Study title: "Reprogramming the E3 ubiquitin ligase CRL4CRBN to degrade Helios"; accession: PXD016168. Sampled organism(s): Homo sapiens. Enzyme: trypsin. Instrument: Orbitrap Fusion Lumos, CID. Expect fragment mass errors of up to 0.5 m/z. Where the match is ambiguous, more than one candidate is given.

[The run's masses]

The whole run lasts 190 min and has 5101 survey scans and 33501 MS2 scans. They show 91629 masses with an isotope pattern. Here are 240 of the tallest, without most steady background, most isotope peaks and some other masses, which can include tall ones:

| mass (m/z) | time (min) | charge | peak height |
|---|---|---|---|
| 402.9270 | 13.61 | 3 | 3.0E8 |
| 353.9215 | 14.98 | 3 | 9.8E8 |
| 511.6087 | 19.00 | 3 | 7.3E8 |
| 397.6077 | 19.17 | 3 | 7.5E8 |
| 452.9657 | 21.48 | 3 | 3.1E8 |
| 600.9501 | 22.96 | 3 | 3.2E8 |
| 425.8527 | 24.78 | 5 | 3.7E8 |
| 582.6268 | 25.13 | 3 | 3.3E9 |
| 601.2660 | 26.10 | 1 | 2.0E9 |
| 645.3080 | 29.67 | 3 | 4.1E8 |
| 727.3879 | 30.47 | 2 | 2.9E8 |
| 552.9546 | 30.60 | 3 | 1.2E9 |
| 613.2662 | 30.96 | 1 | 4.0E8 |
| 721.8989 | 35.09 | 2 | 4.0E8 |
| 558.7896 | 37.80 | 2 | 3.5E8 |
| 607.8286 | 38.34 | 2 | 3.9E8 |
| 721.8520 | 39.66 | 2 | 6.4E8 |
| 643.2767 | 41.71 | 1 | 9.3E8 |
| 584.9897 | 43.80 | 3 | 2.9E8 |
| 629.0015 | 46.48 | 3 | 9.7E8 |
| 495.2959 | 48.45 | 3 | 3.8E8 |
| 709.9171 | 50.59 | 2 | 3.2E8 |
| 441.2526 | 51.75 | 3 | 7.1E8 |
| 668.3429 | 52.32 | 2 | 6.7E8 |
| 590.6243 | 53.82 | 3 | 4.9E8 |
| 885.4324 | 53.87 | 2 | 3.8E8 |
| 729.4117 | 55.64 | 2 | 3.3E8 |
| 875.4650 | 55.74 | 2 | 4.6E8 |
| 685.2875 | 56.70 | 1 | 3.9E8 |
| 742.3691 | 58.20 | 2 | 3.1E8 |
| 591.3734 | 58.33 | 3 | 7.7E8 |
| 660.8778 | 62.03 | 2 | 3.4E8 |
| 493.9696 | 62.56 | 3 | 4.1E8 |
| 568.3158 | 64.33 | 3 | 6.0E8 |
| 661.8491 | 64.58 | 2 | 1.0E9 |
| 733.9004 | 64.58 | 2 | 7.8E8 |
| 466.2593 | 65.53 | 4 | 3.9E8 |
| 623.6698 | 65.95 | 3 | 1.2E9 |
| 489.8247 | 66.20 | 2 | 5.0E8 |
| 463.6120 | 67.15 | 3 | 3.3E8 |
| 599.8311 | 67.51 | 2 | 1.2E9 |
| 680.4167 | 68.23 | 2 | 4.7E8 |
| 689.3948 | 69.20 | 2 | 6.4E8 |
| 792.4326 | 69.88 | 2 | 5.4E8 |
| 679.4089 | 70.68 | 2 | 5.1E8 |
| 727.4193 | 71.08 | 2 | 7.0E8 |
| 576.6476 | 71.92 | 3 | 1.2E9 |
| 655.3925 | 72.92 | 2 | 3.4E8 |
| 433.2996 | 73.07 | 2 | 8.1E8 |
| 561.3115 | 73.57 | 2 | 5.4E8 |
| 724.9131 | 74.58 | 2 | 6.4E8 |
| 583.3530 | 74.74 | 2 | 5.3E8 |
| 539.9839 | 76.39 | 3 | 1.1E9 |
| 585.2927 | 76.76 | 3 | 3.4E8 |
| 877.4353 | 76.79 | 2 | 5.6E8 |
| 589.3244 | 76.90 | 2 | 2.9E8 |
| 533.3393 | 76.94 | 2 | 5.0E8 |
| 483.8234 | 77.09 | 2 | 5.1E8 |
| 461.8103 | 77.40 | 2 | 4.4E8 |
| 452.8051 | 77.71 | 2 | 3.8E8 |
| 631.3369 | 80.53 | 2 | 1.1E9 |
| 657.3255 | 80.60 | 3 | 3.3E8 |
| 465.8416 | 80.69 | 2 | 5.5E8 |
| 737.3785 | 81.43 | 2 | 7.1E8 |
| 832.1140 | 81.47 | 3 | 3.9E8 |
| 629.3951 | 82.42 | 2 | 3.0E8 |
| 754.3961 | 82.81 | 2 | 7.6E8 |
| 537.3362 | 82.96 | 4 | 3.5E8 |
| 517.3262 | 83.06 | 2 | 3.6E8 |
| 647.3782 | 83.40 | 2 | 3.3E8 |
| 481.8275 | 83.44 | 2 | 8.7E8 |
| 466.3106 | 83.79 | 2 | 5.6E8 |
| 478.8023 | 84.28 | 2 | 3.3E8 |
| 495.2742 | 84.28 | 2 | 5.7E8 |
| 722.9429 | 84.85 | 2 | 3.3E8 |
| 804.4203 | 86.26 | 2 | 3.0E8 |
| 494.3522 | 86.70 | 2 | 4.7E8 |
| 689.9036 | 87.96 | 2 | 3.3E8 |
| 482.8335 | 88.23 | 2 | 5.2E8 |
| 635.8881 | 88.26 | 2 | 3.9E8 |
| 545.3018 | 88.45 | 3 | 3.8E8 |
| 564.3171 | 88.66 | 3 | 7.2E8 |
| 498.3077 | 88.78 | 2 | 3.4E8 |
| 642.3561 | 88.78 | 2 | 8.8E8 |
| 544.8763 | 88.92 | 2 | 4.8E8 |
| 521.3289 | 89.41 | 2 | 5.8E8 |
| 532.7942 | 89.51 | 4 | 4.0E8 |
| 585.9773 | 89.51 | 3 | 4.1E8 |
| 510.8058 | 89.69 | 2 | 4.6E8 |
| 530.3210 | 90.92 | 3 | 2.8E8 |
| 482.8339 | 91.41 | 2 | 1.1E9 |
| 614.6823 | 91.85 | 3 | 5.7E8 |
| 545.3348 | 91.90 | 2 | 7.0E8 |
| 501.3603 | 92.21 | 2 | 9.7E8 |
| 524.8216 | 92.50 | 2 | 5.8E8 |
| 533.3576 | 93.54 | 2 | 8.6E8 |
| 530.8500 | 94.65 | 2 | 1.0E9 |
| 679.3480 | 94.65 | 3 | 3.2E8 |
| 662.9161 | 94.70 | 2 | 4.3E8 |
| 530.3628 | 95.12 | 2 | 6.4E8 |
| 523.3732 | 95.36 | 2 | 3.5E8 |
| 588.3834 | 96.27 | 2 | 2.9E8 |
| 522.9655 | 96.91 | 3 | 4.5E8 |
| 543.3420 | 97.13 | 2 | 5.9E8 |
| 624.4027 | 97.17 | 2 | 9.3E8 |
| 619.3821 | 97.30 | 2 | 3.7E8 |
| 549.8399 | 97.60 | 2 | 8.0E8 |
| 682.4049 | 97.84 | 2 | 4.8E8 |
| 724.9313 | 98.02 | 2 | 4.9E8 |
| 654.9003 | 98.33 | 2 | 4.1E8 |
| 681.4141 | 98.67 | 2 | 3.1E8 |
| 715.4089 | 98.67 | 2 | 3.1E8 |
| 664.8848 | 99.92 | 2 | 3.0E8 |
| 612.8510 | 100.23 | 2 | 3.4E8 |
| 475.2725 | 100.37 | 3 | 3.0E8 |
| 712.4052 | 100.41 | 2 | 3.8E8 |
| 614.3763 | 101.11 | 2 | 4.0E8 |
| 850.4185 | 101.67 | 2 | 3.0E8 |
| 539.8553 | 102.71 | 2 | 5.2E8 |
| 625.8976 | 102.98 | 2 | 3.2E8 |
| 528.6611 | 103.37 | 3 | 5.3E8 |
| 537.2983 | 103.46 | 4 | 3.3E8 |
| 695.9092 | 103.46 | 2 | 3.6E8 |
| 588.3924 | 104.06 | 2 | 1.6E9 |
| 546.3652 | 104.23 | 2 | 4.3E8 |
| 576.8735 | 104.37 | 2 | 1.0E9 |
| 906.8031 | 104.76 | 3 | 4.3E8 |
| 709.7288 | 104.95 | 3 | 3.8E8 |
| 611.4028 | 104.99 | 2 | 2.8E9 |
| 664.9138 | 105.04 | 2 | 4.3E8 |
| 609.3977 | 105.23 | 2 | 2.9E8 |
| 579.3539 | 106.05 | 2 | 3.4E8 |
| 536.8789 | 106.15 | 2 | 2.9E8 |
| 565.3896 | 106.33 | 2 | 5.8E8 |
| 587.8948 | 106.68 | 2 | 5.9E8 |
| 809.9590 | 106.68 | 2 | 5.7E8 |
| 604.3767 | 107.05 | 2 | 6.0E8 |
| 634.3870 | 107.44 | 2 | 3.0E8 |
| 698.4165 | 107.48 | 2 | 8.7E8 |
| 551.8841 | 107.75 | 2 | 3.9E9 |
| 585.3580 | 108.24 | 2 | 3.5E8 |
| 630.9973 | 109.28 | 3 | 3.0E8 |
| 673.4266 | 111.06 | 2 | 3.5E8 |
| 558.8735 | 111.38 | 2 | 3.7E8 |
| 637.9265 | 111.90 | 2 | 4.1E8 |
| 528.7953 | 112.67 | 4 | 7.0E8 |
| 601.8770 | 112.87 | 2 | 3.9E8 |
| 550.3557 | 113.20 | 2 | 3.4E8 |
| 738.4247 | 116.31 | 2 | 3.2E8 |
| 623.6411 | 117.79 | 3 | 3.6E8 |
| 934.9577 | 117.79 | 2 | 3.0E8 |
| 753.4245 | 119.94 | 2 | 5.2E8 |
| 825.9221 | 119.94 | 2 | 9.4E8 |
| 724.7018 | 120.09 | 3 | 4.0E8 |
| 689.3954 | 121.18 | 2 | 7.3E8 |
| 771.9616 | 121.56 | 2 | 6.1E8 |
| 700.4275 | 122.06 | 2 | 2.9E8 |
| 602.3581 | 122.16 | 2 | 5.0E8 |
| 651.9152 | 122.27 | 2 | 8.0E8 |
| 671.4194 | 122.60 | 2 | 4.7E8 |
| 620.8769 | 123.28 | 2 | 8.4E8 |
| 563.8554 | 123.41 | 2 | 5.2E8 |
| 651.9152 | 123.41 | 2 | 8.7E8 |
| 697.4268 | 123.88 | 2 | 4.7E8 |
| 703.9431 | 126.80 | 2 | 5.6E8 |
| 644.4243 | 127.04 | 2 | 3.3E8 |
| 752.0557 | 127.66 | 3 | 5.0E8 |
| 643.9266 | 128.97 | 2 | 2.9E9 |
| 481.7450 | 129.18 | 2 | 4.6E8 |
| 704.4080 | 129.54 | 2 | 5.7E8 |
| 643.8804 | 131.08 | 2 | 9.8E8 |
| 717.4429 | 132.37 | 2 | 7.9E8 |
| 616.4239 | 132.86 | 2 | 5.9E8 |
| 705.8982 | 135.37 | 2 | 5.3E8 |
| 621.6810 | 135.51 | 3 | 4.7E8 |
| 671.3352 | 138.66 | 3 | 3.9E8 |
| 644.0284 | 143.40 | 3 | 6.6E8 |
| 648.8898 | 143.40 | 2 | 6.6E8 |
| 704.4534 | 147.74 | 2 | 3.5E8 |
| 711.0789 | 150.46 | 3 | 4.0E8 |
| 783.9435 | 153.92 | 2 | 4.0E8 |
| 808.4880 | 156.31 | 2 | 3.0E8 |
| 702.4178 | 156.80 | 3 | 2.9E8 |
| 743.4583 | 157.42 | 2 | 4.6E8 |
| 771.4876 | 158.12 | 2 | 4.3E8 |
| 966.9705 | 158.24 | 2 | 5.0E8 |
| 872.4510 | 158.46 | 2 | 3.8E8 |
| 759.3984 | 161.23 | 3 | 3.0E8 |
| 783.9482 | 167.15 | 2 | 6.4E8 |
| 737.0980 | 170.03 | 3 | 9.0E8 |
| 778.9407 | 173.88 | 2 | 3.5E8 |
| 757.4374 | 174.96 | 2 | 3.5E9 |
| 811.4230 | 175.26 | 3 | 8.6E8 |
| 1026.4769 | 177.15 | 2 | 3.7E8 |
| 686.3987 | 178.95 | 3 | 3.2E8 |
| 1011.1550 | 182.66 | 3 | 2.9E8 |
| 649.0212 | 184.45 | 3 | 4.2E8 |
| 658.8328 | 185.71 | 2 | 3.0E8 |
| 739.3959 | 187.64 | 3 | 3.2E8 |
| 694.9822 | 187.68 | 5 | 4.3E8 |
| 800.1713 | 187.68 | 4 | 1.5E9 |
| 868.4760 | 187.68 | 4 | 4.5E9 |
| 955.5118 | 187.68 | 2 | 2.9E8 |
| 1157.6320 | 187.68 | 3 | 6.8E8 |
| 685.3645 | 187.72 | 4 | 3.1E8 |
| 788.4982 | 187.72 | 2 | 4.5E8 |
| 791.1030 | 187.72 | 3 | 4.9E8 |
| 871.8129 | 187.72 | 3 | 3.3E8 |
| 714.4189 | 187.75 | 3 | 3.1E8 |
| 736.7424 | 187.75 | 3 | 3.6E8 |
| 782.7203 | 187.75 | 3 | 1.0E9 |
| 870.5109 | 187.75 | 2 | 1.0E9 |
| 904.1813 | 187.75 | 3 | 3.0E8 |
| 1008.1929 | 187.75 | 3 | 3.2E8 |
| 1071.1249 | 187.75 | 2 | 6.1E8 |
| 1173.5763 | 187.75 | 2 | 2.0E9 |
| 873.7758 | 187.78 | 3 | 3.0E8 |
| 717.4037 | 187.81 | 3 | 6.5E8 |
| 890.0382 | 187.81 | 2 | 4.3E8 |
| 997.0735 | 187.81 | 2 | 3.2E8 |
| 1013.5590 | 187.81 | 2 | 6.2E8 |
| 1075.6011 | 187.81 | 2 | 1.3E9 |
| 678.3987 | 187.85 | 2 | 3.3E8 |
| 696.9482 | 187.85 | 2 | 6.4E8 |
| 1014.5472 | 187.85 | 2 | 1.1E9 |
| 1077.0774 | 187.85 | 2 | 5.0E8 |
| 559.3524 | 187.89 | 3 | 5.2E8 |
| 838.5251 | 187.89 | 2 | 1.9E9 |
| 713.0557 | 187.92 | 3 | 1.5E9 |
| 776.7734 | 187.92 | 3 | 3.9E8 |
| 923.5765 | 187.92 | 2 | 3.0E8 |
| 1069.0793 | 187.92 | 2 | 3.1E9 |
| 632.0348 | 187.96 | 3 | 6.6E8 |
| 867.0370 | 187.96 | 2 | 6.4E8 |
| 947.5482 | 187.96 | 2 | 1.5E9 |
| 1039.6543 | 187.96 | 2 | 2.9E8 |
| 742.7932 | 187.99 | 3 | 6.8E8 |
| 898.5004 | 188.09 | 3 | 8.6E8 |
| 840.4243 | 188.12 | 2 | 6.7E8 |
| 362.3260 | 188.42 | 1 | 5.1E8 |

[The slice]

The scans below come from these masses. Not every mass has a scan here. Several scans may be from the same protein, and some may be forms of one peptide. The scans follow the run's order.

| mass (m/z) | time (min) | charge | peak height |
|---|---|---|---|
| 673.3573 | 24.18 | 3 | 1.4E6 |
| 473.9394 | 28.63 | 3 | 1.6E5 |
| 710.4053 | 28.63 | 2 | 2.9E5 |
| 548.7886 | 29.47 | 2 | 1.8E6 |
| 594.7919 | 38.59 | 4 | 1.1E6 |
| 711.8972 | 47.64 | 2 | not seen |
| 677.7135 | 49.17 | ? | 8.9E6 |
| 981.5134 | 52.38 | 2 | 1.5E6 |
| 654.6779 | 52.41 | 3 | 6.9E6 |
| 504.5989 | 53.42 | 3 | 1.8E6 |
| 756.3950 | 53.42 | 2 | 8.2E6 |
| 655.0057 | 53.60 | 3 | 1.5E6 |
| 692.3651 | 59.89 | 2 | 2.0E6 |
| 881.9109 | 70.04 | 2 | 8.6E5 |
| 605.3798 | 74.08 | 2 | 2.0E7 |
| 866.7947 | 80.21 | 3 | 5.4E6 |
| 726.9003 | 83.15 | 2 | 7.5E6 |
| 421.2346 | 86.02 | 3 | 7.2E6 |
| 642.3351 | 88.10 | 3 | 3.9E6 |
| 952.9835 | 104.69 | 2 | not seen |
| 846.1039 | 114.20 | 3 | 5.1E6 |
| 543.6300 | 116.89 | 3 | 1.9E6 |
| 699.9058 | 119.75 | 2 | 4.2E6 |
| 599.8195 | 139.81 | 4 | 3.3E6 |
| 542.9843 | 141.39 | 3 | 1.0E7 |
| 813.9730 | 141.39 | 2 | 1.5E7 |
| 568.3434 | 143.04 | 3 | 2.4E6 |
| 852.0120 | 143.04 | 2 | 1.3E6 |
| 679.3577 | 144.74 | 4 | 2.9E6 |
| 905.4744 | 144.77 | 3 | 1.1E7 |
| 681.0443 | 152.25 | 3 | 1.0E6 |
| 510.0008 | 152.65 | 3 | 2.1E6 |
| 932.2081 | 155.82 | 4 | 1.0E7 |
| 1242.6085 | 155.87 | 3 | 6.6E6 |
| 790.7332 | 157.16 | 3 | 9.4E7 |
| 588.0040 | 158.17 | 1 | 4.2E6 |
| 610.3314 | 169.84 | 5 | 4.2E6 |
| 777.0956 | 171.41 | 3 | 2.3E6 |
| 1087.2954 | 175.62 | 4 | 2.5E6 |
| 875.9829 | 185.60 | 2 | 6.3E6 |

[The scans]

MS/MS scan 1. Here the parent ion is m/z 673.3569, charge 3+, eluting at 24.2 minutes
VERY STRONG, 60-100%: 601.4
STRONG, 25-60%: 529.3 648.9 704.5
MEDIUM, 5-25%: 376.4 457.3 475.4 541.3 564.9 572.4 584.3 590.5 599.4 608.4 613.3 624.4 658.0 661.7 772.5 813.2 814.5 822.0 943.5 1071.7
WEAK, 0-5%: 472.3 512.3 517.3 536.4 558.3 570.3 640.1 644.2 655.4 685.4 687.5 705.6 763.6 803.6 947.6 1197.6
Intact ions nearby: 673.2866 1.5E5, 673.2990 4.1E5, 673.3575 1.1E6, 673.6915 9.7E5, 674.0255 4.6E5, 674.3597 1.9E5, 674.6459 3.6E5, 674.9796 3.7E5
Proposed peptide: [TMT6plex]-AQQQEEQGSVNDVK[TMT6plex], 0.99
From: Ribosomal biogenesis protein LAS1L (LAS1L, Q9Y4W2)
Peak labels: 648.9 = b10-H2O++; 704.5 = y4+; 529.3 = a3+; 376.4 = y1+; 822.0 = b13++; 599.4 = b9-H2O++; 564.9 = b8++; 772.5 = b12++; 475.4 = y2+; 590.5 = y3+; 608.4 = b9++; 1071.7 = b7+; 943.5 = b6+; 572.4 = y3-H2O+; 658.0 = b10++; 536.4 = b7++; 687.5 = y4-NH3+; 705.6 = y4+ isotope; 763.6 = b12-H2O++; 803.6 = y5+; 947.6 = y7+; 1197.6 = b9-H2O+; 685.4 = b4+

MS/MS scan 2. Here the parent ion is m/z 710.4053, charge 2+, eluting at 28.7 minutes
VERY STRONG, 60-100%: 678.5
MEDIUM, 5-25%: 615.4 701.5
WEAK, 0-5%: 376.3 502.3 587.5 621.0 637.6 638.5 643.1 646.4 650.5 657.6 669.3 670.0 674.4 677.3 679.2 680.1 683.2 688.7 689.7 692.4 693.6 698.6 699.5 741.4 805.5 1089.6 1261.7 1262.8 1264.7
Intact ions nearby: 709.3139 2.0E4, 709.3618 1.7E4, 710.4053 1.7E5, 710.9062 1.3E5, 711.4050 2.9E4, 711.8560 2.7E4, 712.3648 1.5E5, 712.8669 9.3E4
Proposed peptide: [TMT6plex]-TGNLPANM[Oxidation]K[TMT6plex], 0.90
From: Receptor-type tyrosine-protein phosphatase alpha (PTPRA, P18433) (or a close relative)
Peak labels: 701.5 = parent-H2O++; 615.4 = b4+; 805.5 = y5+; 376.3 = y1+

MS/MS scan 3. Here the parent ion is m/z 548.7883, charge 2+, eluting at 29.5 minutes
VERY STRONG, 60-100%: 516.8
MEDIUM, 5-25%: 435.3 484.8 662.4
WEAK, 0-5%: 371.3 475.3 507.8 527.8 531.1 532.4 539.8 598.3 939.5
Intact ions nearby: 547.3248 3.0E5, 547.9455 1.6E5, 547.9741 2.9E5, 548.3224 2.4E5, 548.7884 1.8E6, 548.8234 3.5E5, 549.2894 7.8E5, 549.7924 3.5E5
Proposed peptide: [TMT6plex]-IM[Oxidation]GDLM[Oxidation]R, 0.60
From: Nuclear pore complex protein Nup85 (NUP85, Q9BW27), if the peptide is right
Peak labels: 662.4 = b4+; 435.3 = y3+; 539.8 = parent-H2O++

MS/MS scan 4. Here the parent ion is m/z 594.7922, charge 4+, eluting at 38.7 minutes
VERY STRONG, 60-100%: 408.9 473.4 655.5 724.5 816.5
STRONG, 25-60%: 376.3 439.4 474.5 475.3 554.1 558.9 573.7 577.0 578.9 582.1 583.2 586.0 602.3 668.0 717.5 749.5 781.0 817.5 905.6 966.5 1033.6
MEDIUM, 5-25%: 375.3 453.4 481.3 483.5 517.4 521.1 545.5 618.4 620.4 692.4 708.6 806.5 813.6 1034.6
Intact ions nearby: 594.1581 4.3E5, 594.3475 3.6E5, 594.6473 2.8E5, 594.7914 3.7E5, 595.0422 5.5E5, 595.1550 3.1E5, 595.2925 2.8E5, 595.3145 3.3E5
Proposed peptide: [TMT6plex]-DEQDVLLVHHPDM[Oxidation]PENSR, 0.99
From: GTPase Era, mitochondrial (ERAL1, O75616)
Peak labels: 816.5 = b5+; 724.5 = y12++; 781.0 = y13++; 717.5 = b4+; 668.0 = y11++; 376.3 = y3+; 817.5 = b5+ isotope; 749.5 = y6+; 554.1 = y14+++; 602.3 = y5+ or b3+; 483.5 = y12+++; 618.4 = y10++; 708.6 = b10++; 481.3 = y8++; 521.1 = y13+++; 375.3 = y6++

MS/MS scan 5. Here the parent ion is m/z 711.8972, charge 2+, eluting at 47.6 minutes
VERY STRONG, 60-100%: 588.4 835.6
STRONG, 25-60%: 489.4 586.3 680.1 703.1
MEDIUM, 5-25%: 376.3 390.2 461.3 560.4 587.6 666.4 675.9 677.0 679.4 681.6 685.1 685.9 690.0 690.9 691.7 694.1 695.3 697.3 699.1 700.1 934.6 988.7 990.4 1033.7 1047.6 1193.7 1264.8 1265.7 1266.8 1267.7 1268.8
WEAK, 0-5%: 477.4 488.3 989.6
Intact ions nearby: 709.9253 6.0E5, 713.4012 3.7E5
Proposed peptide: [TMT6plex]-C[Carbamidomethyl]VVPTC[Carbamidomethyl]TK[TMT6plex], 0.99
From: Zinc finger protein 292 (ZNF292, O60281)
Peak labels: 835.6 = y5+; 588.4 = b3+; 489.4 = b2+; 703.1 = parent-H2O++; 934.6 = y6+; 390.2 = b1+; 1033.7 = y7+; 461.3 = a2+; 376.3 = y1+; 560.4 = a3+; 1047.6 = b7+; 477.4 = y2+

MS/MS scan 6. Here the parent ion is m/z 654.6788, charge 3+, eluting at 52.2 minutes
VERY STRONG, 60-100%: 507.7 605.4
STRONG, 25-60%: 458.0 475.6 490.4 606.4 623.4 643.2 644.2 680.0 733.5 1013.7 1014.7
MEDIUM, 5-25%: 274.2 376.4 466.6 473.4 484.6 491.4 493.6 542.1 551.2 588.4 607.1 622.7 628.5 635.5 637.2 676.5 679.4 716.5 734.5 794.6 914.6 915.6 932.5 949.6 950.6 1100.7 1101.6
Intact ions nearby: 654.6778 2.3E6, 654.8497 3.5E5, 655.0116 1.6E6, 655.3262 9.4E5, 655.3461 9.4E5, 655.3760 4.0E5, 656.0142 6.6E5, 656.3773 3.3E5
Proposed peptide: [TMT6plex]-GEVLDNGVSEGADNK[TMT6plex], 0.99
From: CASP8-associated protein 2 (CASP8AP2, Q9UKL3)
Peak labels: 507.7 = b8++; 605.4 = y3+; 1013.7 = b8+; 458.0 = b7++; 644.2 = b11++; 475.6 = y7++; 733.5 = y5+; 490.4 = y2+; 949.6 = y7+; 551.2 = b9++; 376.4 = y1+; 914.6 = b7+; 676.5 = y4+; 588.4 = y3-NH3+; 628.5 = b4+; 491.4 = y2+ isotope; 473.4 = y2-NH3+; 932.5 = y7-NH3+; 716.5 = y5-NH3+; 679.4 = b12++; 1100.7 = b9+

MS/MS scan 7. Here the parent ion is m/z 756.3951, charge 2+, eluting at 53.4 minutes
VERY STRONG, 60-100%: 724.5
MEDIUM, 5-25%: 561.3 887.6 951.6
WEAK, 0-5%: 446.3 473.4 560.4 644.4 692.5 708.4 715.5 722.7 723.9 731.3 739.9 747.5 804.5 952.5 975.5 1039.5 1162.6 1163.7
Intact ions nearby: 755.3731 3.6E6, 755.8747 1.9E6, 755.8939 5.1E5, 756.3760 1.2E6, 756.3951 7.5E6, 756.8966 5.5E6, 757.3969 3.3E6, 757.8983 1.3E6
Proposed peptide: [TMT6plex]-SEDM[Oxidation]PFSPK[TMT6plex], 0.99
From: TP53-binding protein 1 (TP53BP1, Q12888)
Peak labels: 561.3 = b3+; 951.6 = y6+; 473.4 = y2+; 804.5 = y5+; 1039.5 = b7+; 747.5 = parent-H2O++; 708.4 = b4+; 560.4 = y3+; 952.5 = b6+; 446.3 = b2+

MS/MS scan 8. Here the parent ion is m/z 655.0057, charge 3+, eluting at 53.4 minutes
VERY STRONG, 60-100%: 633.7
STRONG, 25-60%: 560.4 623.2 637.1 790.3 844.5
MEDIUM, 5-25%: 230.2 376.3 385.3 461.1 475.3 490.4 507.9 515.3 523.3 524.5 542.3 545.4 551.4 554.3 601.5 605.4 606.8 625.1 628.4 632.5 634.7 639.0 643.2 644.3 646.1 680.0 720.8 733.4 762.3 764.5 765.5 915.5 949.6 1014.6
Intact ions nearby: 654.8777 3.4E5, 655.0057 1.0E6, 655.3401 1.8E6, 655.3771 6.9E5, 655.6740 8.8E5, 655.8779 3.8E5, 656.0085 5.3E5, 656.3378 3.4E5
Relative to scan 6, the neutral mass is about 0.98 Da heavier. The peaks in common include scan 6's b8++, b9++, y1+, y2+, y3+, y5+, y7+ and y7++.
Proposed peptide: [TMT6plex]-GEVLDN[Deamidated]GVSEGADNK[TMT6plex], 0.95
From: CASP8-associated protein 2 (CASP8AP2, Q9UKL3)
Peak labels: 844.5 = y6-H2O+; 507.9 = b8++; 605.4 = y3+; 1014.6 = b8+; 733.4 = y5+; 628.4 = b4+; 475.3 = y7++; 606.8 = b10-H2O++; 376.3 = y1+; 915.5 = b7+; 490.4 = y2+; 515.3 = b3+; 949.6 = y7+; 680.0 = b12++; 551.4 = b9++; 542.3 = b9-H2O++

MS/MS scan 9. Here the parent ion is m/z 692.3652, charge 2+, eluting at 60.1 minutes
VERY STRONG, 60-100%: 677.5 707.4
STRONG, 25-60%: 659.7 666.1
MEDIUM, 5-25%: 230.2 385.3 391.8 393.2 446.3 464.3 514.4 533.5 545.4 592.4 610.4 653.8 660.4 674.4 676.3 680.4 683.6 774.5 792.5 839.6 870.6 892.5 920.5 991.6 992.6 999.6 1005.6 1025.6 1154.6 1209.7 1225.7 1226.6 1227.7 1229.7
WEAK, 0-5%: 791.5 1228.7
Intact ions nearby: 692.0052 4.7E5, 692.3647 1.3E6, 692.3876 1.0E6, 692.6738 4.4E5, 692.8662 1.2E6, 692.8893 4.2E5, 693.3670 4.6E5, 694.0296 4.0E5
Proposed peptide: [TMT6plex]-YAQN[Deamidated]GQLFGR, 0.99
From: Probable helicase with zinc finger domain (HELZ, P42694)
Peak labels: 677.5 = y6+; 707.4 = b4+; 683.6 = parent-H2O++; 991.6 = y9+; 792.5 = y7+; 660.4 = y6-NH3+; 592.4 = b3+; 393.2 = b1+; 1005.6 = b7+; 446.3 = b2-H2O+; 892.5 = b6+; 464.3 = b2+; 992.6 = y9+ isotope; 774.5 = y7-H2O+; 1209.7 = b9+; 920.5 = y8+

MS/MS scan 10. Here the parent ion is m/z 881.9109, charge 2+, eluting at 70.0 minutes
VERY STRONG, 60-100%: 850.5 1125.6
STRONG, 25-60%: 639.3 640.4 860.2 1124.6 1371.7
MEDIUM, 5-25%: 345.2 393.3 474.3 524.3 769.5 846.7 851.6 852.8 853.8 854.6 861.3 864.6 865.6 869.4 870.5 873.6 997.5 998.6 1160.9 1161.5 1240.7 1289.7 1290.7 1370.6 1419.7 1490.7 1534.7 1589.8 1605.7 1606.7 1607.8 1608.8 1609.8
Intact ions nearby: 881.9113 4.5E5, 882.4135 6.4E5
Proposed peptide: [TMT6plex]-YMDTEQYEEAVR, 0.99
From: DnaJ homolog subfamily C member 7 (DNAJC7, Q99615)
Peak labels: 639.3 = b3+; 1124.6 = y9+; 869.4 = b5+; 997.5 = b6+; 474.3 = y4+; 393.3 = b1+; 345.2 = y3+; 1370.6 = y11+; 524.3 = b2+; 1289.7 = b8+

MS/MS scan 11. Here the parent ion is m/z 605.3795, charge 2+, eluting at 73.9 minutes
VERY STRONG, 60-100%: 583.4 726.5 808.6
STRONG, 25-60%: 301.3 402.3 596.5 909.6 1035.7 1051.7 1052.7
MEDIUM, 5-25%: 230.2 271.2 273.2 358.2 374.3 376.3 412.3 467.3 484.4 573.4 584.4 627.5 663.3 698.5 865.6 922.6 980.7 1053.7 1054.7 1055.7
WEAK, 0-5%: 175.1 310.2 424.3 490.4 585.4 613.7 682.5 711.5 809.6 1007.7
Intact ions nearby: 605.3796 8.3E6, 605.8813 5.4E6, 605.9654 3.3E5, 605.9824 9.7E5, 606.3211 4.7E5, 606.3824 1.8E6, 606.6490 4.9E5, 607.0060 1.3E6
Proposed peptide: [TMT6plex]-ATPQVPVLR, 0.99
From: Gamma-tubulin complex component 2 (TUBGCP2, Q9BSJ2)
Peak labels: 808.6 = y7+; 726.5 = b5+; 583.4 = y5+; 596.5 = parent-H2O++; 909.6 = y8+; 402.3 = b2+; 301.3 = b1+; 1035.7 = b8+; 467.3 = y4-NH3+; 627.5 = b4+; 484.4 = y4+; 922.6 = b7+; 698.5 = a5+; 374.3 = a2+; 273.2 = a1+; 584.4 = y5+ isotope; 271.2 = y2-NH3+; 1007.7 = a8+; 175.1 = y1+; 711.5 = y6+; 809.6 = y7+ isotope

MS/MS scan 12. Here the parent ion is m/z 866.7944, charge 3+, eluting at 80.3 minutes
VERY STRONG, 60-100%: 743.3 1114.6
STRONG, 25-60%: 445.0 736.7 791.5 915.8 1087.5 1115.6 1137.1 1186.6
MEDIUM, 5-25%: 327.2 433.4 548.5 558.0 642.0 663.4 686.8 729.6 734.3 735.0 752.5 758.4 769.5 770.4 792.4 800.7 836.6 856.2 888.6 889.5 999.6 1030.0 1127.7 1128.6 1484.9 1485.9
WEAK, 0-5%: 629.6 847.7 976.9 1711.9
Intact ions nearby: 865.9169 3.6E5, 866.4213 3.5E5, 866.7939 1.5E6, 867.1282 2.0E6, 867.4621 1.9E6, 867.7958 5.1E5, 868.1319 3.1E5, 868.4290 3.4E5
Proposed peptide: NIVVDDITEQK[TMT6plex]PEPQDDGK[TMT6plex], 0.99
From: Ribosomal biogenesis protein LAS1L (LAS1L, Q9Y4W2)
Peak labels: 743.3 = b11++; 1114.6 = y8+; 1115.6 = y8+ isotope; 1137.1 = y16++; 736.7 = y9++; 915.8 = y12++; 791.5 = y5+; 1087.5 = y15++; 445.0 = y6++; 800.7 = y10++; 888.6 = y6+; 558.0 = y8++; 1030.0 = y14++; 734.3 = b11-H2O++; 889.5 = y6+ isotope; 433.4 = y2+; 1127.7 = b10+; 663.4 = y4+; 1484.9 = b11+; 758.4 = y16+++; 1485.9 = b11+ isotope; 686.8 = y14+++; 327.2 = b3+; 769.5 = b7+; 1128.6 = b10+ isotope; 548.5 = y3+; 792.4 = y5+ isotope; 1711.9 = y11-NH3+

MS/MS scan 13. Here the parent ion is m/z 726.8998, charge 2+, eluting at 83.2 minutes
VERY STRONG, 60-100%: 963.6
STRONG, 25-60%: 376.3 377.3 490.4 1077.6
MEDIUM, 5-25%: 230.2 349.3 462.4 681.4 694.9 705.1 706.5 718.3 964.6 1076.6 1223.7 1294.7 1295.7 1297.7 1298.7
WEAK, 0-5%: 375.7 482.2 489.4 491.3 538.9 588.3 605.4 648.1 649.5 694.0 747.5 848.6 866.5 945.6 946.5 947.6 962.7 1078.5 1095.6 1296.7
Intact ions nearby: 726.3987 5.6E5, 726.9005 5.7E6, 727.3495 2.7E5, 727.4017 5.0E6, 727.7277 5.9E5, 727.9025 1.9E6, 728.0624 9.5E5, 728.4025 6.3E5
Proposed peptide: [TMT6plex]-FLPC[Carbamidomethyl]TNDK[TMT6plex], 0.99
From: DDB1- and CUL4-associated factor 6 (DCAF6, Q58WW2)
Peak labels: 963.6 = y6+; 490.4 = b2+; 1077.6 = b7+; 377.3 = b1+; 376.3 = y1+; 1076.6 = y7+; 718.3 = parent-H2O++; 462.4 = a2+; 349.3 = a1+; 964.6 = y6+ isotope; 706.5 = y4+; 962.7 = b6+; 605.4 = y3+; 866.5 = y5+; 491.3 = y2+; 538.9 = y7++; 1078.5 = b7+ isotope; 482.2 = y6++; 588.3 = y3-NH3+; 946.5 = y6-NH3+; 747.5 = b4+

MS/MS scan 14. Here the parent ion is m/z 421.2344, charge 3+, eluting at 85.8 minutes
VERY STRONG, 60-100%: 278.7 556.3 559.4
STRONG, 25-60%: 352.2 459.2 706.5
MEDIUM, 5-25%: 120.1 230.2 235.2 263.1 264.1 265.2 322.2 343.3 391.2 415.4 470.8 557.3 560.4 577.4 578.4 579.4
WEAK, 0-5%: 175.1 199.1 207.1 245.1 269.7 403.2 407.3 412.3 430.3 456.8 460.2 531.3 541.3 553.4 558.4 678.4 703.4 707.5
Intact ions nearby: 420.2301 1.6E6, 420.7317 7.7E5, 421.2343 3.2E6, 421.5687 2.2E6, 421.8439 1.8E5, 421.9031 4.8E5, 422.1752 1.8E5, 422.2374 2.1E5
Proposed peptide: [TMT6plex]-LSEFPHFR, 0.99
From: CASP8-associated protein 2 (CASP8AP2, Q9UKL3)
Peak labels: 559.4 = b3+; 556.3 = y4+; 278.7 = y4++; 706.5 = b4+; 459.2 = y3+; 352.2 = y5++; 230.2 = y3++; 322.2 = y2+; 415.4 = parent-H2O+++; 557.3 = y4+ isotope; 470.8 = b6++; 560.4 = b3+ isotope; 343.3 = b1+; 120.1 = F immonium; 430.3 = b2+; 707.5 = b4+ isotope; 412.3 = b2-H2O+; 531.3 = a3+; 541.3 = b3-H2O+; 175.1 = y1+; 703.4 = y5+

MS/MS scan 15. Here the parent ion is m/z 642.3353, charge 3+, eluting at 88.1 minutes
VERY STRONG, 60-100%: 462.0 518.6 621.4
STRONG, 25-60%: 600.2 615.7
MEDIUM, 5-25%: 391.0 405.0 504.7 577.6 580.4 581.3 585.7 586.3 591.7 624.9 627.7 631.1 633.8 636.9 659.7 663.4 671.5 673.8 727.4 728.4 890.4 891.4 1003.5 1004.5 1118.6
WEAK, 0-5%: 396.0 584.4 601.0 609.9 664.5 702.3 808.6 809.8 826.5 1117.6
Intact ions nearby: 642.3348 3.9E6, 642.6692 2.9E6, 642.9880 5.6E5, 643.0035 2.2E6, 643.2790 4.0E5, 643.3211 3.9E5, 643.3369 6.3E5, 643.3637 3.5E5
Proposed peptide: [TMT6plex]-LLQSHNLYFGSNM[Oxidation]R, 0.99
From: Nuclear pore complex protein Nup85 (NUP85, Q9BW27)
Peak labels: 462.0 = b6++; 518.6 = b7++; 600.2 = b8++; 727.4 = y6+; 890.4 = y7+; 891.4 = y7+ isotope; 728.4 = y6+ isotope; 580.4 = y5+; 405.0 = b5++; 673.8 = b9++; 581.3 = y5+ isotope; 1003.5 = y8+; 584.4 = b3+; 1117.6 = y9+; 808.6 = b5+

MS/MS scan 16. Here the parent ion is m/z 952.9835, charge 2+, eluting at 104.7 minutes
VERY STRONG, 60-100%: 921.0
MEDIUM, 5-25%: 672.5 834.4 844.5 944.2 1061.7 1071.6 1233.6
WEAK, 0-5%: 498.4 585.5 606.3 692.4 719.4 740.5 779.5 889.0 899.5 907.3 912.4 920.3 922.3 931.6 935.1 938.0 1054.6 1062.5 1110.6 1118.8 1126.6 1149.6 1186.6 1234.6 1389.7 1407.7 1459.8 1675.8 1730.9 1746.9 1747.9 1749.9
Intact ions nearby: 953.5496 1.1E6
Proposed peptide: [TMT6plex]-SEC[Carbamidomethyl]LN[Deamidated]NIGDSSPLIR, 0.99
From: Transportin-1 (TNPO1, Q92973)
Peak labels: 1233.6 = b9+; 672.5 = y6+; 834.4 = b5+; 1071.6 = y10+; 944.2 = parent-H2O++; 844.5 = y8+; 1061.7 = b7+; 1730.9 = b14+; 1407.7 = b11+; 719.4 = b4+; 498.4 = y4+; 606.3 = b3+; 1459.8 = y13+; 1186.6 = y11+; 1389.7 = b11-H2O+; 1054.6 = y10-NH3+; 585.5 = y5+; 1062.5 = b7+ isotope; 1234.6 = b9+ isotope

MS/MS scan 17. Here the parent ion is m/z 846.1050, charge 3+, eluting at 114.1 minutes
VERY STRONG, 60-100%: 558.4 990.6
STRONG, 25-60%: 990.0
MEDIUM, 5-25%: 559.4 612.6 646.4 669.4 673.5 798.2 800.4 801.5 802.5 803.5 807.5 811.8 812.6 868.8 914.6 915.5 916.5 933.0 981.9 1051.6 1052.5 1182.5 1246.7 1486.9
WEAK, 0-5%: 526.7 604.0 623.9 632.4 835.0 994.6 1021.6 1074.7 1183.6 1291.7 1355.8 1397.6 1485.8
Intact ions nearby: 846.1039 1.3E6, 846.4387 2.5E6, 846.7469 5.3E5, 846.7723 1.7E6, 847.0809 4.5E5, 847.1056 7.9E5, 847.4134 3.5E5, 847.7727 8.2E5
Proposed peptide: [TMT6plex]-AC[Carbamidomethyl]VLQNPQTIMHIQDPASQR, 0.90
From: NAD kinase (NADK, O95544)
Peak labels: 558.4 = y5+; 990.0 = b15++; 915.5 = b6+; 559.4 = y5+ isotope; 801.5 = y7+ or b5+; 811.8 = y14++ or b12++; 868.8 = b13++ or y15++; 916.5 = b6+ isotope; 1051.6 = y9+; 1182.5 = y10+; 914.6 = y8+; 673.5 = b4+ or y6+; 1052.5 = y9+ isotope; 1183.6 = y10+ isotope; 1485.8 = b11+; 994.6 = b7-H2O+

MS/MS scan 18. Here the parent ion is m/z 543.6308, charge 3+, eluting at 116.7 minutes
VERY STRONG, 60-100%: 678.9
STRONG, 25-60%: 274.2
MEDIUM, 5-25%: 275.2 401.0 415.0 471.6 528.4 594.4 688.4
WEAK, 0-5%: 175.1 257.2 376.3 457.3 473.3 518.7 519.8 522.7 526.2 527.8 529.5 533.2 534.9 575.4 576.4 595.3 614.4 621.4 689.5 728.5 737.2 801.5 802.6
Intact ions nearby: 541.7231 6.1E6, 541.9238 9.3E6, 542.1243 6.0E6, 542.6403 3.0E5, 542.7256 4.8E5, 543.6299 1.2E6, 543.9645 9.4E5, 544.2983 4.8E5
Proposed peptide: [TMT6plex]-GGSYPHLLWDVR, 0.99
From: DDB1- and CUL4-associated factor 6 (DCAF6, Q58WW2)
Peak labels: 274.2 = y2+; 415.0 = b6++; 471.6 = b7++; 688.4 = y5+; 594.4 = b4+; 527.8 = b8++; 801.5 = y6+; 575.4 = y4+; 595.3 = b4+ isotope

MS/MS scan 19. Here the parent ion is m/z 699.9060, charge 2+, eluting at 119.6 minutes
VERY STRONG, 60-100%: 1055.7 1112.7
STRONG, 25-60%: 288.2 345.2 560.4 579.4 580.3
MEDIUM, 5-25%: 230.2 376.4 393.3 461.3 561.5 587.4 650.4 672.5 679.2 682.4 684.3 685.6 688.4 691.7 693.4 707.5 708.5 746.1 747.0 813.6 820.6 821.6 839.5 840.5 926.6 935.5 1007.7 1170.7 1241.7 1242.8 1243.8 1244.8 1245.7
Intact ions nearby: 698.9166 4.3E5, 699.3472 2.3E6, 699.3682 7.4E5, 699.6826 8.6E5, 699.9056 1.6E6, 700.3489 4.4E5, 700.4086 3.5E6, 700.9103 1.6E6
Proposed peptide: [TMT6plex]-YADIFPSK[TMT6plex], 0.99
From: Protein capicua homolog (CIC, Q96RK0)
Peak labels: 345.2 = y4-H2O++; 579.4 = b3+; 560.4 = y3+; 821.6 = b5-H2O+; 820.6 = y5+; 839.5 = b5+; 376.4 = y1+; 393.3 = b1+; 707.5 = y4+; 935.5 = y6+

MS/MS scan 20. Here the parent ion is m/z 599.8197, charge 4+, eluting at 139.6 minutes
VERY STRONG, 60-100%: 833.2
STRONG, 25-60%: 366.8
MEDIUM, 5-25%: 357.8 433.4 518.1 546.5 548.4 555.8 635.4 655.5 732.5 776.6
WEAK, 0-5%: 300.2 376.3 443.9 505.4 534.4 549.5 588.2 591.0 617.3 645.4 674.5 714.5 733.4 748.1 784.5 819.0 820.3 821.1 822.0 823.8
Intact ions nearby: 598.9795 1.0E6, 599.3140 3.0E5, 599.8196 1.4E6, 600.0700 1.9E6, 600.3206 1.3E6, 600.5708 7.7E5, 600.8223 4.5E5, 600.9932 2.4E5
Proposed peptide: [TMT6plex]-QFHFHGWPEVGIPSDGK[TMT6plex], 0.99
From: Receptor-type tyrosine-protein phosphatase alpha (PTPRA, P18433)
Peak labels: 833.2 = b12++; 366.8 = y5++; 776.6 = b11++; 555.8 = b12+++; 732.5 = y5+; 357.8 = y5-H2O++; 433.4 = y2+; 548.4 = y3+; 635.4 = y4+; 714.5 = y5-H2O+; 733.4 = y5+ isotope; 549.5 = y3+ isotope

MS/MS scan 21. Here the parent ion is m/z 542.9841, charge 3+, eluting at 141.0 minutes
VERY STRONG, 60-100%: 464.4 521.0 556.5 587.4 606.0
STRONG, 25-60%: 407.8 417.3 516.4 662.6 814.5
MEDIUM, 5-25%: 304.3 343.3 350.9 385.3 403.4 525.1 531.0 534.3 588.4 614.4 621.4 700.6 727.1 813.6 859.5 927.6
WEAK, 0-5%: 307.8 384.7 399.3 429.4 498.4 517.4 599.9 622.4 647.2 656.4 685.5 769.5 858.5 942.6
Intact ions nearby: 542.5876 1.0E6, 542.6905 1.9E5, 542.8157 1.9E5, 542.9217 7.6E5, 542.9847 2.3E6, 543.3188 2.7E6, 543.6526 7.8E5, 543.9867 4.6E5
Proposed peptide: [TMT6plex]-QQQAELLAVIER, 0.99
From: GTPase IMAP family member 5 (GIMAP5, Q96F15)
Peak labels: 521.0 = b7++; 464.4 = b6++; 587.4 = y5+; 606.0 = b9++; 556.5 = b8++; 516.4 = y4+; 662.6 = b10++; 417.3 = y3+; 814.5 = b5+; 407.8 = y7++ or b5++; 700.6 = y6+; 927.6 = b6+; 304.3 = y2+; 727.1 = b11++; 813.6 = y7+; 343.3 = b4++; 588.4 = y5+ isotope; 350.9 = y6++; 614.4 = b3+; 517.4 = y4+ isotope; 942.6 = y8+; 685.5 = b4+; 399.3 = y3-H2O+

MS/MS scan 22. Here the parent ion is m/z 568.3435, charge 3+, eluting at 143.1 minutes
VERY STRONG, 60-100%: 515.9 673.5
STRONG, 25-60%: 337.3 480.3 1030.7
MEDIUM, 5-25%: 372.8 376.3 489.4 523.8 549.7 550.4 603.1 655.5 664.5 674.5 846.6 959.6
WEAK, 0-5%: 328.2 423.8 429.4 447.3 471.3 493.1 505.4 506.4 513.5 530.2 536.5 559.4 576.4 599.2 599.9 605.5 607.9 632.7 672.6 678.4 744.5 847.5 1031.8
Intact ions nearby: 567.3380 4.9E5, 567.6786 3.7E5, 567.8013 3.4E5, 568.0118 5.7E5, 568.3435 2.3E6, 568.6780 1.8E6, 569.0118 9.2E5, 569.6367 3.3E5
Proposed peptide: [TMT6plex]-TFAEPALAPSLK[TMT6plex], 0.99
From: E3 ubiquitin-protein ligase TRIM62 (TRIM62, Q9BVG3)
Peak labels: 515.9 = b8++; 673.5 = y4+; 337.3 = y4++; 480.3 = b7++; 1030.7 = b8+; 655.5 = y4-H2O+ or b11-H2O++; 376.3 = y1+; 372.8 = y5++; 664.5 = b11++; 846.6 = b6+; 489.4 = y2+; 959.6 = b7+; 674.5 = y4+ isotope; 423.8 = b6++; 744.5 = y5+; 576.4 = y3+; 559.4 = y3-NH3+; 678.4 = b4+; 1031.8 = b8+ isotope; 513.5 = y8++; 847.5 = b6+ isotope; 429.4 = y6++

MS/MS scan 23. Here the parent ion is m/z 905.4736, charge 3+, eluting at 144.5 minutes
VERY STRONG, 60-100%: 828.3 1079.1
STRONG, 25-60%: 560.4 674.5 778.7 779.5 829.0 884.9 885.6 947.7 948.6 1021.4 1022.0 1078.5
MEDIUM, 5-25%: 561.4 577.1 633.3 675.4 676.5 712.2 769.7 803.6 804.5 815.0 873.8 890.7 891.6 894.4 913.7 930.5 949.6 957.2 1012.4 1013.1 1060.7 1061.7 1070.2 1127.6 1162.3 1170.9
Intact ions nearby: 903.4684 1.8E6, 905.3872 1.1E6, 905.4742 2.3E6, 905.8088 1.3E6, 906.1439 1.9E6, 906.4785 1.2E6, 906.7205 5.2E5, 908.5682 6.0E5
Proposed peptide: [TMT6plex]-LHVC[Carbamidomethyl]EVDSLSADVLGSENPSK[TMT6plex], 0.90
From: Nuclear pore complex protein Nup85 (NUP85, Q9BW27)
Peak labels: 828.3 = b13++; 560.4 = y3+; 884.9 = b14++; 947.7 = y7+; 778.7 = b12++; 1078.5 = b18++; 674.5 = y4+; 1021.4 = b17++; 561.4 = y3+ isotope; 675.4 = y4+ isotope; 890.7 = y6+; 712.2 = b11-H2O++; 1060.7 = y8+; 803.6 = y5+; 930.5 = y7-NH3+; 769.7 = b12-H2O++

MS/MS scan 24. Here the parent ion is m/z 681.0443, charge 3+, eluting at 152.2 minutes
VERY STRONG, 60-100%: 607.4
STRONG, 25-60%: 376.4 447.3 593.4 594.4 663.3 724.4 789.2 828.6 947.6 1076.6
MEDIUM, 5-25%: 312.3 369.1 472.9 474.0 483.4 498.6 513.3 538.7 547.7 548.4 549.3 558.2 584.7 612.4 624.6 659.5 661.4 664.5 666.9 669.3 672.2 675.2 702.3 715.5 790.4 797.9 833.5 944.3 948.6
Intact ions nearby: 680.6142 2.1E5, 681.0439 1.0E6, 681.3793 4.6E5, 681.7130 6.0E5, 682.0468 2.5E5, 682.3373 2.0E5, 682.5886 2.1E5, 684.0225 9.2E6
Proposed peptide: [TMT6plex]-AVLVGYDEHFSFAK[TMT6plex], 0.99
From: Chronophin (PDXP, Q96GD0)
Peak labels: 607.4 = b9++; 828.6 = y5+; 789.2 = b12-H2O++; 1076.6 = b8+; 447.3 = y2+; 947.6 = b7+; 724.4 = b11++; 594.4 = y3+; 376.4 = y1+; 715.5 = y10++ or b11-H2O++; 833.5 = b13++; 612.4 = b4+; 538.7 = b8++ or y7-H2O++; 483.4 = y6++; 672.2 = b10-H2O++; 675.2 = parent-H2O+++; 797.9 = b12++; 513.3 = b3+

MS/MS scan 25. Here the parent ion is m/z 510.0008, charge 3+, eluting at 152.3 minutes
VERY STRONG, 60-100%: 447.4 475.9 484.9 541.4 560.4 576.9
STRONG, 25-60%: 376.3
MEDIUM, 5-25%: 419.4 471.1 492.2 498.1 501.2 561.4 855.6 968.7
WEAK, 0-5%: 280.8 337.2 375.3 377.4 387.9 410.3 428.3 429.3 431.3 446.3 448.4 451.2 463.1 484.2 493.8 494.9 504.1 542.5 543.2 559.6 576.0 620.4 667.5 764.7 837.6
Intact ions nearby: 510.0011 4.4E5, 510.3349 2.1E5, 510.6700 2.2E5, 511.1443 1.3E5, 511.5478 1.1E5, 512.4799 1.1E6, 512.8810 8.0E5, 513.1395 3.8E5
Proposed peptide: [TMT6plex]-LQPVSTILAK[TMT6plex], 0.99
From: Probable helicase with zinc finger domain (HELZ, P42694)
Peak labels: 484.9 = b7++; 541.4 = b8++; 475.9 = b7-H2O++; 576.9 = b9++; 560.4 = y3+; 447.4 = y2+; 376.3 = y1+; 419.4 = b6-H2O++; 855.6 = b6+; 968.7 = b7+; 561.4 = y3+ isotope; 837.6 = b6-H2O+; 280.8 = y3++; 377.4 = y1+ isotope; 428.3 = b6++; 667.5 = b4+; 448.4 = y2+ isotope

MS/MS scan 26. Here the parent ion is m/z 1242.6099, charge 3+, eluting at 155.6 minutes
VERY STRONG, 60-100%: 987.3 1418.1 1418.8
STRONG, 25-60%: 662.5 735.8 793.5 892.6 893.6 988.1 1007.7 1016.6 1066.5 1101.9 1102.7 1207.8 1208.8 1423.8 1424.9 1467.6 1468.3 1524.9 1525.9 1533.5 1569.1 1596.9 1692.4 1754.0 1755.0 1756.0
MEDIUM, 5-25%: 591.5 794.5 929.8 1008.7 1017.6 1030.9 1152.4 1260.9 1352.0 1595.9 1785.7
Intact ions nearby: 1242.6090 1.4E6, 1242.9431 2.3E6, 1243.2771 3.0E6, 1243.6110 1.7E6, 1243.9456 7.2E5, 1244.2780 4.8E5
Proposed peptide: [TMT6plex]-DRPSESDELQTIQEDSAATSESLDVMASQK[TMT6plex], 0.90
From: Myelin basic protein (MBP, P02686)
Peak labels: 987.3 = b15++; 1418.1 = b24++; 793.5 = y5+; 1101.9 = b18++; 892.6 = y6+; 1525.9 = y12+ isotope; 1007.7 = y7+; 1207.8 = y9+; 1066.5 = b17++; 1524.9 = y12+; 1016.6 = b7+; 1467.6 = b25++; 1102.7 = y8-H2O+; 1423.8 = y11+; 1754.0 = y15+; 1208.8 = y9+ isotope; 893.6 = y6+ isotope; 662.5 = y4+; 591.5 = y3+; 794.5 = y5+ isotope; 1008.7 = y7+ isotope; 929.8 = b14++; 1017.6 = b7+ isotope; 1030.9 = b16++; 1595.9 = y13+; 1152.4 = b19++

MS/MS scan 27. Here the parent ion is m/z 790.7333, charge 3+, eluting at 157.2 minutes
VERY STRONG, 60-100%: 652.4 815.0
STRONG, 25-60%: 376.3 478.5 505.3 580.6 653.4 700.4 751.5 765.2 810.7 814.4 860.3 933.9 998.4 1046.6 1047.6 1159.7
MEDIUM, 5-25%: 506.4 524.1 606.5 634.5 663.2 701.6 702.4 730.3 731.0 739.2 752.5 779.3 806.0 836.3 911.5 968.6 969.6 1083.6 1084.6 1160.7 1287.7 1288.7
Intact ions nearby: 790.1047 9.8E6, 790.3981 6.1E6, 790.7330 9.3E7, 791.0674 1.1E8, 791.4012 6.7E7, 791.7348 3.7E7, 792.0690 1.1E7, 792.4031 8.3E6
Proposed peptide: [TMT6plex]-EGGGGISC[Carbamidomethyl]VLQDGC[Carbamidomethyl]VFEK[TMT6plex], 0.99
From: Oxygen-dependent coproporphyrinogen-III oxidase, mitochondrial (CPOX, P36551)
Peak labels: 652.4 = y3+; 505.3 = y2+; 933.9 = b16++; 653.4 = y3+ isotope; 860.3 = b15++; 580.6 = b10++; 998.4 = b17++; 376.3 = y1+; 1046.6 = b9+; 700.4 = b6+; 751.5 = y4+; 810.7 = b14++; 1159.7 = b10+; 524.1 = b9++; 968.6 = y6+; 1160.7 = b10+ isotope; 730.3 = b13++; 1083.6 = y7+; 506.4 = y2+ isotope; 663.2 = y9++; 752.5 = y4+ isotope; 606.5 = y8++; 1084.6 = y7+ isotope; 969.6 = y6+ isotope; 634.5 = y3-H2O+; 1287.7 = b11+; 1288.7 = b11+ isotope; 836.3 = y12++; 911.5 = y5+

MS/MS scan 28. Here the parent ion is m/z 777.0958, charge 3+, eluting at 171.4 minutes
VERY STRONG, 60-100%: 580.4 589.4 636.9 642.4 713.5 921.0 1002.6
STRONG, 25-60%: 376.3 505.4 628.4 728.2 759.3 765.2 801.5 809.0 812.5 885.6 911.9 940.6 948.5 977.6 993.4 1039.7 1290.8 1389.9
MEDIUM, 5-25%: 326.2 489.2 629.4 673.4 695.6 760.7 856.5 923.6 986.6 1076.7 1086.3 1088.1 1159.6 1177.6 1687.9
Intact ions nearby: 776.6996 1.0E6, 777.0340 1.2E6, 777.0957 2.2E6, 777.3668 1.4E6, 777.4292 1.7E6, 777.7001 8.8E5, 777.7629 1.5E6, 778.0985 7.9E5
Proposed peptide: [TMT6plex]-QWEQFQTLVQVAHEK[TMT6plex], 0.99
From: Zinc finger protein 292 (ZNF292, O60281)
Peak labels: 642.4 = y3+; 713.5 = y4+; 580.4 = b7-H2O++; 589.4 = b7++; 636.9 = b8-H2O++; 505.4 = y2+; 812.5 = y5+; 801.5 = b4+; 759.3 = b10++; 940.6 = y6+; 977.6 = b14++; 765.2 = y11++; 1039.7 = y7+; 376.3 = y1+; 1389.9 = b9+; 809.0 = b11++; 1290.8 = b8+; 948.5 = b5+; 1159.6 = b7-H2O+; 695.6 = b9++; 673.4 = b3+; 1076.7 = b6+; 1177.6 = b7+; 986.6 = y14++; 923.6 = y6-NH3+; 1687.9 = b12+

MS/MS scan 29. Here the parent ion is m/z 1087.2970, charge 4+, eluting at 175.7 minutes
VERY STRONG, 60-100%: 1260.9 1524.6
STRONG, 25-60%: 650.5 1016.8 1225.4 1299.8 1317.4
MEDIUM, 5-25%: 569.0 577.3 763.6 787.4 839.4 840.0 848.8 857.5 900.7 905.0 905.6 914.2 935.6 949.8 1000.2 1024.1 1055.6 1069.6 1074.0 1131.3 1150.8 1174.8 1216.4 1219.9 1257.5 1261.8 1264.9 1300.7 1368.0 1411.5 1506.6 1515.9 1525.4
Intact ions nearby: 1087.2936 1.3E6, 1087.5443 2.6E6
Proposed peptide: [TMT6plex]-HSTPIGISNYPESTIATSDVMSESMVETHDPILGSGK[TMT6plex], 0.90
From: TP53-binding protein 1 (TP53BP1, Q12888)
Peak labels: 1524.6 = y27++; 1260.9 = y22++; 650.5 = b10++; 1016.8 = y27+++; 1225.4 = y21++; 1299.8 = b10+; 1317.4 = y23++; 1174.8 = y20++; 1131.3 = y19++; 1219.9 = b32+++; 949.8 = b16++; 1257.5 = b33+++; 1150.8 = b20++; 1024.1 = y17++; 1368.0 = y24++ or b24++; 1411.5 = y25++; 914.2 = b15++; 1300.7 = b10+ isotope; 935.6 = b7+; 577.3 = y4+; 1000.2 = b17++; 1216.4 = b21++ or y21-H2O++; 857.5 = b14++; 569.0 = b9++; 1264.9 = y34+++; 1074.0 = y18++; 900.7 = y7+; 763.6 = b12++

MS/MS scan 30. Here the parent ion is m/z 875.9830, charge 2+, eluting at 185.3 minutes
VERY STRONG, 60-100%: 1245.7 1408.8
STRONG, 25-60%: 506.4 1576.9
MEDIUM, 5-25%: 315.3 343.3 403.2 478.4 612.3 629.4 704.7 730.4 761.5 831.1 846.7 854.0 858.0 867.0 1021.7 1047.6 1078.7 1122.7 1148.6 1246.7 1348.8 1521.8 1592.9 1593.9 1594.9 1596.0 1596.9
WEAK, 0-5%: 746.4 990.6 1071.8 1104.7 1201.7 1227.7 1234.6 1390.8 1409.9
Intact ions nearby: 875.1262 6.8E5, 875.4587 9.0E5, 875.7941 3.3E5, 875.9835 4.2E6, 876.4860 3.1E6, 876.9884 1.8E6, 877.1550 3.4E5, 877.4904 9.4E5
Proposed peptide: [TMT6plex]-IYPTGLFTPELDR, 0.99
From: Cytochrome b5 reductase 4 (CYB5R4, Q7L1T6)
Peak labels: 1245.7 = y11+; 1408.8 = y12+; 506.4 = b2+; 1576.9 = b12+; 343.3 = b1+; 1122.7 = b8+; 1021.7 = b7+; 1348.8 = b10+; 704.7 = b4+ or y12++; 629.4 = y5+; 315.3 = a1+; 867.0 = parent-H2O++; 761.5 = b5+; 1047.6 = y9+; 1148.6 = y10+; 730.4 = y6+; 478.4 = a2+; 1246.7 = y11+ isotope; 846.7 = a6+; 612.3 = y5-NH3+; 403.2 = y3+; 1201.7 = b9-H2O+; 990.6 = y8+; 1227.7 = y11-H2O+; 1409.9 = y12+ isotope; 1390.8 = y12-H2O+; 1104.7 = b8-H2O+

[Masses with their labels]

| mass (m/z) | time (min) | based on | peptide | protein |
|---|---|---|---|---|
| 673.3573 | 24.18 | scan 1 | [TMT6plex]-AQQQEEQGSVNDVK[TMT6plex] | LAS1L |
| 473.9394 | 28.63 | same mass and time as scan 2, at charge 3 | [TMT6plex]-TGNLPANM[Oxidation]K[TMT6plex] | PTPRA (or a close relative) |
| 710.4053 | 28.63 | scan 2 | [TMT6plex]-TGNLPANM[Oxidation]K[TMT6plex] | PTPRA (or a close relative) |
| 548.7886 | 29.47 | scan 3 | [TMT6plex]-IM[Oxidation]GDLM[Oxidation]R (uncertain) | NUP85, if the peptide is right |
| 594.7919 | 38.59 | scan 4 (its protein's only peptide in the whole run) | [TMT6plex]-DEQDVLLVHHPDM[Oxidation]PENSR | ERAL1 (rests on one peptide) |
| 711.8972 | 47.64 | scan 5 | [TMT6plex]-C[Carbamidomethyl]VVPTC[Carbamidomethyl]TK[TMT6plex] | ZNF292 |
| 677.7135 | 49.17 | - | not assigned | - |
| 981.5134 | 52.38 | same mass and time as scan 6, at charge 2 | [TMT6plex]-GEVLDNGVSEGADNK[TMT6plex] | CASP8AP2 |
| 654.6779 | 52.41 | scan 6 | [TMT6plex]-GEVLDNGVSEGADNK[TMT6plex] | CASP8AP2 |
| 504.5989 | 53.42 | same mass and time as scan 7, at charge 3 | [TMT6plex]-SEDM[Oxidation]PFSPK[TMT6plex] | TP53BP1 |
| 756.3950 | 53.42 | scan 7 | [TMT6plex]-SEDM[Oxidation]PFSPK[TMT6plex] | TP53BP1 |
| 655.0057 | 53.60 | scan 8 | [TMT6plex]-GEVLDN[Deamidated]GVSEGADNK[TMT6plex] | CASP8AP2 |
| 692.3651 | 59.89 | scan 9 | [TMT6plex]-YAQN[Deamidated]GQLFGR | HELZ |
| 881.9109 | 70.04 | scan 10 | [TMT6plex]-YMDTEQYEEAVR | DNAJC7 |
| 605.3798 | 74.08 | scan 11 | [TMT6plex]-ATPQVPVLR | TUBGCP2 |
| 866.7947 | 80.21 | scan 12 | NIVVDDITEQK[TMT6plex]PEPQDDGK[TMT6plex] | LAS1L |
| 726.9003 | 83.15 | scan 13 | [TMT6plex]-FLPC[Carbamidomethyl]TNDK[TMT6plex] | DCAF6 |
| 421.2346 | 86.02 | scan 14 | [TMT6plex]-LSEFPHFR | CASP8AP2 |
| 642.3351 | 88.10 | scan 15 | [TMT6plex]-LLQSHNLYFGSNM[Oxidation]R | NUP85 |
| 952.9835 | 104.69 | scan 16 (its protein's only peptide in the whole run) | [TMT6plex]-SEC[Carbamidomethyl]LN[Deamidated]NIGDSSPLIR | TNPO1 (rests on one peptide) |
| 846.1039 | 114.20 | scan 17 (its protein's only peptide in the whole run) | [TMT6plex]-AC[Carbamidomethyl]VLQNPQTIMHIQDPASQR | NADK (rests on one peptide) |
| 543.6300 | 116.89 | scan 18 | [TMT6plex]-GGSYPHLLWDVR | DCAF6 |
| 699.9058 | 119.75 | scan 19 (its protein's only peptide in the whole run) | [TMT6plex]-YADIFPSK[TMT6plex] | CIC (rests on one peptide) |
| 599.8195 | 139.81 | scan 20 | [TMT6plex]-QFHFHGWPEVGIPSDGK[TMT6plex] | PTPRA |
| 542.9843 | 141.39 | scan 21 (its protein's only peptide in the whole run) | [TMT6plex]-QQQAELLAVIER | GIMAP5 (rests on one peptide) |
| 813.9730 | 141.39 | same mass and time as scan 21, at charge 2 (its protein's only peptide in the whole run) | [TMT6plex]-QQQAELLAVIER | GIMAP5 (rests on one peptide) |
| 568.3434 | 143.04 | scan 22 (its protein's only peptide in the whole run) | [TMT6plex]-TFAEPALAPSLK[TMT6plex] | TRIM62 (rests on one peptide) |
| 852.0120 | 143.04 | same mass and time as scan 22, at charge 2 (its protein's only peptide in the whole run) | [TMT6plex]-TFAEPALAPSLK[TMT6plex] | TRIM62 (rests on one peptide) |
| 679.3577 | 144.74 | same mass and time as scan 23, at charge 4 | [TMT6plex]-LHVC[Carbamidomethyl]EVDSLSADVLGSENPSK[TMT6plex] | NUP85 |
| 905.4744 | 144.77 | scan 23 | [TMT6plex]-LHVC[Carbamidomethyl]EVDSLSADVLGSENPSK[TMT6plex] | NUP85 |
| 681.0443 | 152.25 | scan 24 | [TMT6plex]-AVLVGYDEHFSFAK[TMT6plex] | PDXP |
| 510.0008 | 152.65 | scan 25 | [TMT6plex]-LQPVSTILAK[TMT6plex] | HELZ |
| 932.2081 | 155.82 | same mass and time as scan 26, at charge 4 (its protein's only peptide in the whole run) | [TMT6plex]-DRPSESDELQTIQEDSAATSESLDVMASQK[TMT6plex] | MBP (rests on one peptide) |
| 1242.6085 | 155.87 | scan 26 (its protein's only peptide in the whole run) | [TMT6plex]-DRPSESDELQTIQEDSAATSESLDVMASQK[TMT6plex] | MBP (rests on one peptide) |
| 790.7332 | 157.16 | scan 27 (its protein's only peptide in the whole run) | [TMT6plex]-EGGGGISC[Carbamidomethyl]VLQDGC[Carbamidomethyl]VFEK[TMT6plex] | CPOX (rests on one peptide) |
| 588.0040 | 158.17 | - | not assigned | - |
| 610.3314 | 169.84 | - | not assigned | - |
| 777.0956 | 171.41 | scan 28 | [TMT6plex]-QWEQFQTLVQVAHEK[TMT6plex] | ZNF292 |
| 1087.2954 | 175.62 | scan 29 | [TMT6plex]-HSTPIGISNYPESTIATSDVMSESMVETHDPILGSGK[TMT6plex] | TP53BP1 |
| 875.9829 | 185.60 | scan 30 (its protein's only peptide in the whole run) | [TMT6plex]-IYPTGLFTPELDR | CYB5R4 (rests on one peptide) |

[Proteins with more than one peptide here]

- Scans 1 and 12: 2 peptides of Ribosomal biogenesis protein LAS1L (LAS1L, Q9Y4W2). These scans cover residues 216-234 and 552-565 of its 734 residues.
- Scans 2 and 20: 2 peptides of Receptor-type tyrosine-protein phosphatase alpha (PTPRA, P18433). These scans cover residues 552-560 and 691-707 of its 802 residues. 1 of the peptides could also come from a close relative.
- Scans 5 and 28: 2 peptides of Zinc finger protein 292 (ZNF292, O60281). These scans cover residues 125-139 and 1949-1956 of its 2723 residues.
- Scans 6, 8 and 14: 2 peptides of CASP8-associated protein 2 (CASP8AP2, Q9UKL3). These scans cover residues 140-147 and 522-536 of its 1982 residues.
- Scans 7 and 29: 2 peptides of TP53-binding protein 1 (TP53BP1, Q12888). These scans cover residues 259-267 and 936-972 of its 1972 residues.
- Scans 9 and 25: 2 peptides of Probable helicase with zinc finger domain (HELZ, P42694). These scans cover residues 108-117 and 501-510 of its 1942 residues.
- Scans 13 and 18: 2 peptides of DDB1- and CUL4-associated factor 6 (DCAF6, Q58WW2). These scans cover residues 4-15 and 102-109 of its 860 residues.
- Scans 15 and 23: 2 peptides of Nuclear pore complex protein Nup85 (NUP85, Q9BW27). These scans cover residues 172-192 and 386-399 of its 656 residues. Scan 3 may belong here too.